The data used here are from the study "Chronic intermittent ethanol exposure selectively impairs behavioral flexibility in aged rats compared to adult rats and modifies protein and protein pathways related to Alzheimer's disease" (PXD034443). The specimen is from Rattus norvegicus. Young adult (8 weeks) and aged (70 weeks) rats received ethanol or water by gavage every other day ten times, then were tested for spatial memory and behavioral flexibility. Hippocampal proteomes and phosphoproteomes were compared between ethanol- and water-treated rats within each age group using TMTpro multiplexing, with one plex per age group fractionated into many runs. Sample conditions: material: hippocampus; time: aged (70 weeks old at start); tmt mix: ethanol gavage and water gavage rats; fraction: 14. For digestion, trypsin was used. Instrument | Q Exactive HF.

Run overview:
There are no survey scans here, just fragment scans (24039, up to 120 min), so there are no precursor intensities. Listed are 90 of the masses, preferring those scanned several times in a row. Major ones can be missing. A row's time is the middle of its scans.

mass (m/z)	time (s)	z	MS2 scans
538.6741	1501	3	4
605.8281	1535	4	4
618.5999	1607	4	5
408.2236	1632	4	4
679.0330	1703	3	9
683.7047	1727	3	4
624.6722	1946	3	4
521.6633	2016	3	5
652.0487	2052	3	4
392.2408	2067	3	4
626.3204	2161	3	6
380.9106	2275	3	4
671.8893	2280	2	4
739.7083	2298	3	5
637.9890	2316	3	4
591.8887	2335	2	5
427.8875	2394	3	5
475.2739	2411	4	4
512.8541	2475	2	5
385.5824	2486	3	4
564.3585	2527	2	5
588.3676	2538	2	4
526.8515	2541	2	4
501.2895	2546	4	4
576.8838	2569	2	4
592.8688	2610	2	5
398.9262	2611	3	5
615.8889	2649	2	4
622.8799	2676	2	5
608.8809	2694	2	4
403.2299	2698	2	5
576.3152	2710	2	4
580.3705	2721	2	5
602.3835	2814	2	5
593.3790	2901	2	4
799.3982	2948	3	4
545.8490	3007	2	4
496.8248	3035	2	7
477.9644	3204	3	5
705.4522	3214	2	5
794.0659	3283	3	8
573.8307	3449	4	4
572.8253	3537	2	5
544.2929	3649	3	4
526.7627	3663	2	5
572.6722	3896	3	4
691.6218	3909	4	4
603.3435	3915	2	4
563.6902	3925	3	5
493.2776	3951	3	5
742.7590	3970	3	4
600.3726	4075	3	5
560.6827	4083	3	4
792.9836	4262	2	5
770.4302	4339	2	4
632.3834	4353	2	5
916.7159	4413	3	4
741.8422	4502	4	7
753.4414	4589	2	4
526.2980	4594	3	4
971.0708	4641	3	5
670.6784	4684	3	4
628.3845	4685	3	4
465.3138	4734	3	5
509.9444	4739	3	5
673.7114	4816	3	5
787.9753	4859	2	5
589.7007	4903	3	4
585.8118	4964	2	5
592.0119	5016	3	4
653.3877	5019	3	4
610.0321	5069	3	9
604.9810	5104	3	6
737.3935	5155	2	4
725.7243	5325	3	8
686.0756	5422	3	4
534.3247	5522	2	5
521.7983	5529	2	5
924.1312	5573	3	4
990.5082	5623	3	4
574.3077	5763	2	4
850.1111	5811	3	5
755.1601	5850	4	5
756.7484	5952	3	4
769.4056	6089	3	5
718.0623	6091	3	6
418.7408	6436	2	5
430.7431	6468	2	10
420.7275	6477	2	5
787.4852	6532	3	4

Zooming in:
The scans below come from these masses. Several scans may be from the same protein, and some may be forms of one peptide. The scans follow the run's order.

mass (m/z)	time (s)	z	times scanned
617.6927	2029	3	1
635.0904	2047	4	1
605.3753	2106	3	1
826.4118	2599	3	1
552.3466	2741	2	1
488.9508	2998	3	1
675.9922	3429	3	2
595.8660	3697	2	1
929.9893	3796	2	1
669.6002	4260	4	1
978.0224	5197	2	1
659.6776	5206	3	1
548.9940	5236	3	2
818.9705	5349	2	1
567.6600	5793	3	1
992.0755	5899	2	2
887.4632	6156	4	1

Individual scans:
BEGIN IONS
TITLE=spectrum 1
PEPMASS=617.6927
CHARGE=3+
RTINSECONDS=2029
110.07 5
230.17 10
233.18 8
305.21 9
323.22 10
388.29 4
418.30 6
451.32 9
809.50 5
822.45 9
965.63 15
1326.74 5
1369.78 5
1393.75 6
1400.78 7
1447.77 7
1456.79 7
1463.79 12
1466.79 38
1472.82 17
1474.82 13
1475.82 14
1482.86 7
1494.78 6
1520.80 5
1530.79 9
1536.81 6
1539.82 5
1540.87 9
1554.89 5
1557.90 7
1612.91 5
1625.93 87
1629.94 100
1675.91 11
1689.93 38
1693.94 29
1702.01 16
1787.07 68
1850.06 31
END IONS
Peak identities: 451.32 is y1; 418.30 is b1; 965.63 is b3; 1400.78 is b6; 822.45 is y4-CH4SO; 1369.78 is y6-CH4SO; 305.21 is whole tag
Leading candidate: [TMTpro]-LK[TMTpro]DC[Carbamidomethyl]M[Oxidation]QK[TMTpro]
ID confidence: strong
From: Microtubule-actin cross-linking factor 1 (Macf1, D3ZHV2)

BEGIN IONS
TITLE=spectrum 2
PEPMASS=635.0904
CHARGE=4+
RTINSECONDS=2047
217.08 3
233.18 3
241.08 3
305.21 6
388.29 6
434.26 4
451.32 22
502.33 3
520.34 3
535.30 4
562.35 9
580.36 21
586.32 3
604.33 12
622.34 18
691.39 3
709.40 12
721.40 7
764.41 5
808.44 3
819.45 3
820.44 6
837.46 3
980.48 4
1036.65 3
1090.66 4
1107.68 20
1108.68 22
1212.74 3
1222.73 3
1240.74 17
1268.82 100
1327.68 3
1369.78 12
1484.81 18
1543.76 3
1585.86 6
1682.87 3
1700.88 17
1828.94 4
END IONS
Peak identities: 451.32 is y1; 580.36 is y2; 709.40 is y3; 837.46 is y4; 434.26 is b1; 535.30 is b2; 622.34 is b3; 721.40 is b4; 808.44 is b5; 1240.74 is b6; 1369.78 is b7; 1484.81 is b8; 1585.86 is b9; 1700.88 is b10; 1828.94 is b11; 562.35 is y2-H2O; 691.39 is y3-H2O; 819.45 is y4-H2O; 820.44 is y4-NH3; 604.33 is b3-H2O; 1222.73 is b6-H2O; 1682.87 is b10-H2O; 1212.74 is a6; 217.08 is int. DT; 502.33 is int. SK[TMTpro]-H2O; 520.34 is int. SK[TMTpro]; 764.41 is int. SK[TMTpro]ED; 305.21 is whole tag
Leading candidate: [TMTpro]-ETSVSK[TMTpro]EDTDQEEK[TMTpro]
ID confidence: very strong
From: PC4 and SFRS1-interacting protein (Psip1, Q812D1)

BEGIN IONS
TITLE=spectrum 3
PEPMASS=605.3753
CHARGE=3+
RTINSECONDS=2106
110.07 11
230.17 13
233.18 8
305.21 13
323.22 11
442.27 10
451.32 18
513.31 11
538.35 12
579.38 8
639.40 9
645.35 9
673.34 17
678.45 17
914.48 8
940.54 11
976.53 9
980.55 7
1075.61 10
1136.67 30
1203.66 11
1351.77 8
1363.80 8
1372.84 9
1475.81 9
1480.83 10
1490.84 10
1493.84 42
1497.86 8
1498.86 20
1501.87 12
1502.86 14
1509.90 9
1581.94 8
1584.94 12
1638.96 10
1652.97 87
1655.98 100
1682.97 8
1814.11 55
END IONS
Peak identities: 451.32 is y1; 579.38 is y2; 678.45 is y3; 940.54 is y5; 1372.84 is y6; 442.27 is b1; 1136.67 is b4; 1363.80 is b6; 1814.11 is prec; 110.07 is imm H; 305.21 is whole tag
Leading candidate: [TMTpro]-HK[TMTpro]FDVQK[TMTpro]
ID confidence: very strong
From: HBS1-like protein (Hbs1l, Q6AXM7)

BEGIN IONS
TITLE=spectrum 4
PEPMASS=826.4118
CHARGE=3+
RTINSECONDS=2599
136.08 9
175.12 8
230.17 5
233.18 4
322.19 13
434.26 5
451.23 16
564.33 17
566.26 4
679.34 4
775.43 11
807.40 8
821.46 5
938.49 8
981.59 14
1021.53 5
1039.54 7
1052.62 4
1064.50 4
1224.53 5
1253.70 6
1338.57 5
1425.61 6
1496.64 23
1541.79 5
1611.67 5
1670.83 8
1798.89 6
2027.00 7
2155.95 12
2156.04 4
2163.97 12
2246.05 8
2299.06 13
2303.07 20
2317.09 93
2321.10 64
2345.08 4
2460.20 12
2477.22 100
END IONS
Peak identities: 175.12 is y1; 322.19 is y2; 451.23 is y3; 566.26 is y4; 679.34 is y5; 807.40 is y6; 1064.50 is y8; 1224.53 is y9; 1338.57 is y10; 1425.61 is y11; 1496.64 is y12; 1611.67 is y13; 434.26 is b1; 981.59 is b3; 1052.62 is b4; 1253.70 is b6; 1541.79 is b8; 1670.83 is b9; 1798.89 is b10; 2027.00 is b12; 2156.04 is b13; 2477.22 is prec
Leading candidate: [TMTpro]-EK[TMTpro]DASNC[Carbamidomethyl]QEQLDEFR
ID confidence: very strong
From: Microtubule-actin cross-linking factor 1 (Macf1, D3ZHV2)

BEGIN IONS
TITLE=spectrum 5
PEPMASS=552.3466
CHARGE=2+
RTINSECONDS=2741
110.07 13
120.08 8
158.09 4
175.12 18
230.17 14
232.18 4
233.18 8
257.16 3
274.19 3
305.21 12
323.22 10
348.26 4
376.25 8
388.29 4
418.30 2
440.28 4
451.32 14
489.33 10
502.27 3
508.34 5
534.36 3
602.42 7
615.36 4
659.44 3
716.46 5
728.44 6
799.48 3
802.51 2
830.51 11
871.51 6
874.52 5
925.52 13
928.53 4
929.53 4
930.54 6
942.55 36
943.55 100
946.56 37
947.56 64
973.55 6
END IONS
Peak identities: 175.12 is y1; 274.19 is y2; 502.27 is y5; 615.36 is y6; 728.44 is y7; 376.25 is b1; 489.33 is b2; 602.42 is b3; 659.44 is b4; 716.46 is b5; 830.51 is b6; 158.09 is y1-NH3; 257.16 is y2-NH3; 348.26 is a1; 802.51 is a6; 305.21 is whole tag
Leading candidate: [TMTpro]-ALLGGNVR
ID confidence: very strong
From: Long-chain-fatty-acid--CoA ligase 4 (Acsl4, O35547)

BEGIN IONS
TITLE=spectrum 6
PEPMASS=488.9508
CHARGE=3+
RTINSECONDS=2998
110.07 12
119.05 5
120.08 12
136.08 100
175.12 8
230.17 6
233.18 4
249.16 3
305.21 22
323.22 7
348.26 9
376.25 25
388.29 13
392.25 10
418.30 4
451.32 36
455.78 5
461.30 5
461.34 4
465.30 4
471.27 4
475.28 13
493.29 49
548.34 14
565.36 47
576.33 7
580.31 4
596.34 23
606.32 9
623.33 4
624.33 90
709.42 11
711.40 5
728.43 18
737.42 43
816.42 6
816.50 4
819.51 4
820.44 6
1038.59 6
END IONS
Peak identities: 451.32 is y1; 565.36 is y2; 728.43 is y3; 392.25 is b1; 493.29 is b2; 624.33 is b3; 737.42 is b4; 548.34 is y2-NH3; 711.40 is y3-NH3; 475.28 is b2-H2O; 606.32 is b3-H2O; 465.30 is a2; 596.34 is a3; 709.42 is a4; 136.08 is imm Y; 305.21 is whole tag
Leading candidate: [TMTpro]-STMLYNK[TMTpro]
ID confidence: very strong
From: PC4 and SFRS1-interacting protein (Psip1, Q812D1)

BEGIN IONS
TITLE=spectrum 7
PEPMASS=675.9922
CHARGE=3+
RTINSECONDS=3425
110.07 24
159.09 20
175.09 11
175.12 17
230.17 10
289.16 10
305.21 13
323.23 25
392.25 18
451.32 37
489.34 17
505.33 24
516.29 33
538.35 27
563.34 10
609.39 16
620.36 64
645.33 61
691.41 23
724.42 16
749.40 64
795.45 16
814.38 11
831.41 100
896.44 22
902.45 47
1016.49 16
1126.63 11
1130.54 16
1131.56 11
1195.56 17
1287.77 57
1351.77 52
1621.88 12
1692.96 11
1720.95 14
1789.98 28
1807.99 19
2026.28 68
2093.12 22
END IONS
Peak identities: 175.12 is y1; 289.16 is y2; 516.29 is y4; 645.33 is y5; 831.41 is y6; 902.45 is y7; 1016.49 is y8; 1130.54 is y9; 392.25 is b1; 505.33 is b2; 620.36 is b3; 749.40 is b4; 896.44 is b5; 1195.56 is b8; 814.38 is y6-NH3; 1131.56 is b8-CH4SO; 159.09 is imm W; 305.21 is whole tag
Leading candidate: [TMTpro]-SIDEM[Oxidation]NNAWENLNR
ID confidence: very strong
From: Microtubule-actin cross-linking factor 1 (Macf1, D3ZHV2)

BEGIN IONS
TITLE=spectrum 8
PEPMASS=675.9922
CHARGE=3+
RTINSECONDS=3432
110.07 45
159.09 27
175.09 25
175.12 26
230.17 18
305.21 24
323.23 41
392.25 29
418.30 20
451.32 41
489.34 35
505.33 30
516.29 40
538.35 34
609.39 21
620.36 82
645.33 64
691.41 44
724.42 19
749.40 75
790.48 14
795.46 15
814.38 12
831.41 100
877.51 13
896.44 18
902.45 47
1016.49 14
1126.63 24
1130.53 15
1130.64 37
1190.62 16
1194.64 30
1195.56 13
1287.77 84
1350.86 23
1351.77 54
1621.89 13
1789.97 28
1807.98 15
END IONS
The same precursor as scan 7 and at about the same time. Shared peaks include that scan's b8, y1, y4, y5, y6, y7, y8 and y9.
Peak identities: 175.12 is y1; 516.29 is y4; 645.33 is y5; 831.41 is y6; 902.45 is y7; 1016.49 is y8; 1130.53 is y9; 392.25 is b1; 505.33 is b2; 620.36 is b3; 749.40 is b4; 896.44 is b5; 1195.56 is b8; 814.38 is y6-NH3; 159.09 is imm W; 305.21 is whole tag
Leading candidate: [TMTpro]-SIDEM[Oxidation]NNAWENLNR
ID confidence: very strong
From: Microtubule-actin cross-linking factor 1 (Macf1, D3ZHV2)

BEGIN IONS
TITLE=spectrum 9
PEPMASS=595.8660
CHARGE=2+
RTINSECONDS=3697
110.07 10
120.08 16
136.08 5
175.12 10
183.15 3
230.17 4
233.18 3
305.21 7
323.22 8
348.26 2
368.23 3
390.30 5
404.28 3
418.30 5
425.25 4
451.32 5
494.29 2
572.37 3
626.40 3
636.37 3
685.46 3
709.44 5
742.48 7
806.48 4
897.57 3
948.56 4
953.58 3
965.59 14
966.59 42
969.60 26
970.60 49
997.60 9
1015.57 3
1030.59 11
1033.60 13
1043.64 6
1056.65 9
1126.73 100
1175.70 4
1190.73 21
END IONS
Peak identities: 175.12 is y1; 626.40 is y6; 418.30 is b1; 636.37 is b3; 806.48 is b5; 368.23 is y3-NH3; 425.25 is y4-NH3; 709.44 is y7-CH4SO; 572.37 is b3-CH4SO; 685.46 is b4-CH4SO; 742.48 is b5-CH4SO; 390.30 is a1; 1190.73 is prec; 305.21 is whole tag
Leading candidate: [TMTpro]-LM[Oxidation]ALGPIR
ID confidence: strong
From: Microtubule-actin cross-linking factor 1 (Macf1, D3ZHV2)

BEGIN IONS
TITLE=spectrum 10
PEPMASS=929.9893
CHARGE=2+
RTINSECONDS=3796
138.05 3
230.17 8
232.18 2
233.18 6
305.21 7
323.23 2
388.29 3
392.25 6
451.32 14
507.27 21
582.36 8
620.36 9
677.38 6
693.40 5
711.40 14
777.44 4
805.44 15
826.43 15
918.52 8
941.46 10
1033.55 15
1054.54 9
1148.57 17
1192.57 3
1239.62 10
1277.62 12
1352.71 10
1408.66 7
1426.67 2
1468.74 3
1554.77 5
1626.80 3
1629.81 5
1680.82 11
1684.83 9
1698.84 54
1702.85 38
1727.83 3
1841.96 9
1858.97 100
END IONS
Peak identities: 451.32 is y1; 582.36 is y2; 711.40 is y3; 826.43 is y4; 941.46 is y5; 1054.54 is y6; 1239.62 is y8; 1352.71 is y9; 392.25 is b1; 507.27 is b2; 620.36 is b3; 677.38 is b4; 805.44 is b5; 918.52 is b6; 1033.55 is b7; 1148.57 is b8; 1277.62 is b9; 1408.66 is b10; 693.40 is y3-H2O; 777.44 is a5; 1858.97 is prec; 305.21 is whole tag
Leading candidate: [TMTpro]-SDLGQLDDEMK[TMTpro]
ID confidence: very strong
From: Microtubule-actin cross-linking factor 1 (Macf1, D3ZHV2)

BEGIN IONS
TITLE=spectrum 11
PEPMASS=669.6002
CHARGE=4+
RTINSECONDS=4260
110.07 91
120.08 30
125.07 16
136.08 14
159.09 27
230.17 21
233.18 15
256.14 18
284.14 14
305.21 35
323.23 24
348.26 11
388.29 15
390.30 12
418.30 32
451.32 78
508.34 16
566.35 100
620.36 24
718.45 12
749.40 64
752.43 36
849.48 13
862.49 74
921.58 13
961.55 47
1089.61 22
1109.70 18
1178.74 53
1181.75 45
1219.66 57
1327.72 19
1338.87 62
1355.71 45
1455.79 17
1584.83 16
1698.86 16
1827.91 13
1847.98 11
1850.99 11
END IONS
Peak identities: 451.32 is y1; 566.35 is y2; 752.43 is y3; 849.48 is y4; 418.30 is b1; 620.36 is b3; 749.40 is b4; 862.49 is b5; 961.55 is b6; 1089.61 is b7; 1355.71 is b9; 390.30 is a1; 1327.72 is a9; 256.14 is int. PW-CO; 284.14 is int. PW; 110.07 is imm H; 159.09 is imm W; 305.21 is whole tag
Leading candidate: [TMTpro]-LSDELVQEHVEGGEPWDK[TMTpro]
ID confidence: very strong
From: Acetylserotonin O-methyltransferase-like (Asmtl, A0A8I6AKB0)

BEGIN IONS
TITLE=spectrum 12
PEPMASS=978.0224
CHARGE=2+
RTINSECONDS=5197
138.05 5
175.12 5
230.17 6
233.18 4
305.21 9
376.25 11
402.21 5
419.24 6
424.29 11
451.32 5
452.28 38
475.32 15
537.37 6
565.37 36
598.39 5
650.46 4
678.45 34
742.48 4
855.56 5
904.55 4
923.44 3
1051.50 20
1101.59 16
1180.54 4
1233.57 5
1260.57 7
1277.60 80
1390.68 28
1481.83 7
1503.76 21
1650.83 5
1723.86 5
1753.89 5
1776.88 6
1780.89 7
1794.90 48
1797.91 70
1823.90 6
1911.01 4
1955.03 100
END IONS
Peak identities: 175.12 is y1; 419.24 is y3; 923.44 is y8; 1051.50 is y10; 1180.54 is y11; 1277.60 is y12; 1390.68 is y13; 1503.76 is y14; 452.28 is b1; 565.37 is b2; 678.45 is b3; 904.55 is b5; 402.21 is y3-NH3; 1260.57 is y12-NH3; 424.29 is a1; 537.37 is a2; 650.46 is a3; 1955.03 is prec; 305.21 is whole tag
Leading candidate: [TMTpro]-FILPEGASQGMTPFR
ID confidence: very strong
From: Microtubule-actin cross-linking factor 1 (Macf1, D3ZHV2)

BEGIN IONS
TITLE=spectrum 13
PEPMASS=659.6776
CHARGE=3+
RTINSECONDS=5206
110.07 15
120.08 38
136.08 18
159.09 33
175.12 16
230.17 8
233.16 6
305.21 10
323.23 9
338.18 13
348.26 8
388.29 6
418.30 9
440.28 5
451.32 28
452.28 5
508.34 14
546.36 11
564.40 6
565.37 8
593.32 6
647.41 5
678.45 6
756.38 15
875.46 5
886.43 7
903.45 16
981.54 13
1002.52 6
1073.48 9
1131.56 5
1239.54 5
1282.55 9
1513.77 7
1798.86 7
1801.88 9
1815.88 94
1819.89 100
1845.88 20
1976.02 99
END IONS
Peak identities: 175.12 is y1; 452.28 is b1; 565.37 is b2; 678.45 is b3; 1282.55 is y12-NH3; 120.08 is imm F; 305.21 is whole tag
Leading candidate: [TMTpro]-FILPEGASQGMTPFR, carrying a sodium ion in place of a proton (+21.982 Da) at an undetermined site
ID confidence: weak
From: Microtubule-actin cross-linking factor 1 (Macf1, D3ZHV2), if the peptide is right

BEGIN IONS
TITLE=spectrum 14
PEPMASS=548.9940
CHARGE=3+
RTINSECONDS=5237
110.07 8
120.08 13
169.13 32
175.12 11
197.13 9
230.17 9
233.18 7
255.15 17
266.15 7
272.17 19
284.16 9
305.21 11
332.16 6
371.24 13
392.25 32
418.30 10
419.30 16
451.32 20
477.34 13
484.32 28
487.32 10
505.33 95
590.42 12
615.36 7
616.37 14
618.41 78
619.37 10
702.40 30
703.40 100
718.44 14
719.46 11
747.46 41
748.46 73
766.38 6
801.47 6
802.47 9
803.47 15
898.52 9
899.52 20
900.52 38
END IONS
Peak identities: 175.12 is y1; 272.17 is y2; 371.24 is y3; 484.32 is y4; 615.36 is y5; 702.40 is y6; 801.47 is y7; 898.52 is y8; 392.25 is b1; 505.33 is b2; 618.41 is b3; 747.46 is b4; 255.15 is y2-NH3; 487.32 is b2-H2O; 477.34 is a2; 590.42 is a3; 719.46 is a4; 169.13 is int. PV-CO; 197.13 is int. PV; 266.15 is int. PVS-H2O; 284.16 is int. PVS; 332.16 is int. SMI; 305.21 is whole tag
Leading candidate: [TMTpro]-SLIEPVSMIVPR
ID confidence: very strong
From: Coronin (Coro2a, A0A0G2QC56)

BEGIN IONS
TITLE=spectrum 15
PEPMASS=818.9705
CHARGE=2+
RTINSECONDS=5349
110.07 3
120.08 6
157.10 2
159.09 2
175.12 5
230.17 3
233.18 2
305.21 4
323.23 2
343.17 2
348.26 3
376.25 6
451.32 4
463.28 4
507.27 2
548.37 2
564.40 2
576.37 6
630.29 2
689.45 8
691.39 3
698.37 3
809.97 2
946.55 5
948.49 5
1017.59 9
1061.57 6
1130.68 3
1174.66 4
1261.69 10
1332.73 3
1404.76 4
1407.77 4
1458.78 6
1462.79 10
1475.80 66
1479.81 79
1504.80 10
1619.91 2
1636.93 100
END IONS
Peak identities: 175.12 is y1; 507.27 is y4; 691.39 is y6; 948.49 is y8; 1061.57 is y9; 1174.66 is y10; 1261.69 is y11; 376.25 is b1; 463.28 is b2; 576.37 is b3; 689.45 is b4; 946.55 is b6; 1017.59 is b7; 1130.68 is b8; 343.17 is y3-NH3; 348.26 is a1; 548.37 is a3; 809.97 is prec-H2O^2+; 1636.93 is prec; 120.08 is imm F; 305.21 is whole tag
Leading candidate: [TMTpro]-ASLLEQALFNAR
ID confidence: very strong
From: Microtubule-actin cross-linking factor 1 (Macf1, D3ZHV2)

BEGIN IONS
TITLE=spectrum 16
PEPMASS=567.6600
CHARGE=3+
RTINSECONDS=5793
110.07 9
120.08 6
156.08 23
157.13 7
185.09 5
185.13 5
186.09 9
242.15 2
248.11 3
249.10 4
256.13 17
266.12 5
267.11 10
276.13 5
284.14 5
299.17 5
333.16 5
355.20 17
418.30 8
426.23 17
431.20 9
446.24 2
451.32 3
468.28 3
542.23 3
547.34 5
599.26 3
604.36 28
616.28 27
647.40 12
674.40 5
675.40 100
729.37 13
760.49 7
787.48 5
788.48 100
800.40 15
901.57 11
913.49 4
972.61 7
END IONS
Peak identities: 156.08 is y1; 284.14 is y2; 431.20 is y3; 616.28 is y5; 729.37 is y6; 800.40 is y7; 913.49 is y8; 418.30 is b1; 547.34 is b2; 604.36 is b3; 675.40 is b4; 788.48 is b5; 901.57 is b6; 972.61 is b7; 266.12 is y2-H2O; 267.11 is y2-NH3; 542.23 is y4-NH3; 599.26 is y5-NH3; 647.40 is a4; 760.49 is a5; 157.13 is int. AL-CO; 185.13 is int. AL; 186.09 is int. GQ; 242.15 is int. GAL; 276.13 is int. QF; 299.17 is int. LGQ; 333.16 is int. GQF; 446.24 is int. LGQF; 110.07 is imm H; 120.08 is imm F
Leading candidate: [TMTpro]-LEGALLALGQFQH
ID confidence: very strong
From: Microtubule-actin cross-linking factor 1 (Macf1, D3ZHV2)

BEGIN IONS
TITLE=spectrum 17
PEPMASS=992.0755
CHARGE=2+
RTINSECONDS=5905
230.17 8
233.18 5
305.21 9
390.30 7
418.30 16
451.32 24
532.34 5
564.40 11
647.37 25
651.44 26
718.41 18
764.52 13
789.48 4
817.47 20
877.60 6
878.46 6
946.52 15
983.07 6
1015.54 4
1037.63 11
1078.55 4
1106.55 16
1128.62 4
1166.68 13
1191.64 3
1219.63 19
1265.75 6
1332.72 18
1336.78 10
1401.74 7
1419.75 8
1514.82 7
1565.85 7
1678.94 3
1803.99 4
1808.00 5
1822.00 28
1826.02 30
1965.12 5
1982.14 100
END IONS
Peak identities: 451.32 is y1; 564.40 is y2; 651.44 is y3; 764.52 is y4; 877.60 is y5; 1037.63 is y6; 1166.68 is y7; 1265.75 is y8; 1336.78 is y9; 1565.85 is y11; 418.30 is b1; 532.34 is b2; 647.37 is b3; 718.41 is b4; 817.47 is b5; 946.52 is b6; 1106.55 is b7; 1219.63 is b8; 1332.72 is b9; 1419.75 is b10; 1401.74 is b10-H2O; 1514.82 is b11-H2O; 390.30 is a1; 789.48 is a5; 1078.55 is a7; 1191.64 is a8; 983.07 is prec-H2O^2+; 305.21 is whole tag
Leading candidate: [TMTpro]-INDAVEC[Carbamidomethyl]LLSLK[TMTpro]
ID confidence: very strong
From: Bifunctional glutamate/proline--tRNA ligase (Eprs1, A0A8I6GJ92)

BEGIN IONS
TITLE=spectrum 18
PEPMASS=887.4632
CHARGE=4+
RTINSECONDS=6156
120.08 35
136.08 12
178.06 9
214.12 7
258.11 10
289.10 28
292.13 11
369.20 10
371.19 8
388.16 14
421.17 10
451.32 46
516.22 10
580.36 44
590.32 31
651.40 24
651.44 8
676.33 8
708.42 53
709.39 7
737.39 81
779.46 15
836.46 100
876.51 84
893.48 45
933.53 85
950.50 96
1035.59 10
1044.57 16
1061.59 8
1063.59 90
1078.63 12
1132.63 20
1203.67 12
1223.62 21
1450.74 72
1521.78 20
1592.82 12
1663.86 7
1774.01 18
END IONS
Peak identities: 451.32 is y1; 580.36 is y2; 651.40 is y3; 708.42 is y4; 779.46 is y5; 876.51 is y6; 933.53 is y7; 1061.59 is y8; 1132.63 is y9; 1203.67 is y10; 590.32 is b4; 737.39 is b5; 836.46 is b6; 893.48 is b7; 950.50 is b8; 1063.59 is b9; 1223.62 is b10; 1450.74 is b12; 1521.78 is b13; 1592.82 is b14; 1663.86 is b15; 1044.57 is y8-NH3; 1035.59 is a9; 214.12 is int. VGG; 258.11 is int. QE; 289.10 is int. C[Carbamidomethyl]Q; 292.13 is int. YQ; 371.19 is int. QEL; 388.16 is int. C[Carbamidomethyl]QV; 421.17 is int. YQE; 120.08 is imm F; 136.08 is imm Y
Leading candidate: [TMTpro]-GGNGFVGGLC[Carbamidomethyl]QVAAAYQELFAAQGPAGAEK[TMTpro]
ID confidence: very strong
From: Vacuolar protein sorting-associated protein 51 homolog (Vps51, A6HZC7)

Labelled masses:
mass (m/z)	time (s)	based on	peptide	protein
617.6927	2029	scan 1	[TMTpro]-LK[TMTpro]DC[Carbamidomethyl]M[Oxidation]QK[TMTpro]	Macf1
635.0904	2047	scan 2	[TMTpro]-ETSVSK[TMTpro]EDTDQEEK[TMTpro]	Psip1
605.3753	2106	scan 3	[TMTpro]-HK[TMTpro]FDVQK[TMTpro]	Hbs1l
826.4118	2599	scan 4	[TMTpro]-EK[TMTpro]DASNC[Carbamidomethyl]QEQLDEFR	Macf1
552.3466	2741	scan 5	[TMTpro]-ALLGGNVR	Acsl4
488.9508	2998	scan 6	[TMTpro]-STMLYNK[TMTpro]	Psip1
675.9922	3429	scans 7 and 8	[TMTpro]-SIDEM[Oxidation]NNAWENLNR	Macf1
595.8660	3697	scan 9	[TMTpro]-LM[Oxidation]ALGPIR	Macf1
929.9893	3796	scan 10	[TMTpro]-SDLGQLDDEMK[TMTpro]	Macf1
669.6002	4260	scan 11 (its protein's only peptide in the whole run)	[TMTpro]-LSDELVQEHVEGGEPWDK[TMTpro]	Asmtl (rests on one peptide)
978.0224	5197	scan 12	[TMTpro]-FILPEGASQGMTPFR	Macf1
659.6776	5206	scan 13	[TMTpro]-FILPEGASQGMTPFR + a sodium ion in place of a proton (+21.982 Da) (site open) (only a guess)	Macf1, if the peptide is right
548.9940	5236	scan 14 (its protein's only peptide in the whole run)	[TMTpro]-SLIEPVSMIVPR	Coro2a (rests on one peptide)
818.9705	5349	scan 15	[TMTpro]-ASLLEQALFNAR	Macf1
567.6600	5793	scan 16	[TMTpro]-LEGALLALGQFQH	Macf1
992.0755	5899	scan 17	[TMTpro]-INDAVEC[Carbamidomethyl]LLSLK[TMTpro]	Eprs1
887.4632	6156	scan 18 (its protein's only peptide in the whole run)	[TMTpro]-GGNGFVGGLC[Carbamidomethyl]QVAAAYQELFAAQGPAGAEK[TMTpro]	Vps51 (rests on one peptide)

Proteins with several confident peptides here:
- Scans 1, 4, 7, 8, 9, 10, 12, 15 and 16: 8 peptides of Microtubule-actin cross-linking factor 1 (Macf1, D3ZHV2). These scans cover residues 2252-2266, 2669-2679, 2836-2842, 3487-3498, 3736-3743, 4128-4141, 4260-4272 and 5244-5258 of its 5430 residues. Scan 13 may belong here too.
- Scans 2 and 6: 2 peptides of PC4 and SFRS1-interacting protein (Psip1, Q812D1). These scans cover residues 114-127 and 414-420 of its 528 residues.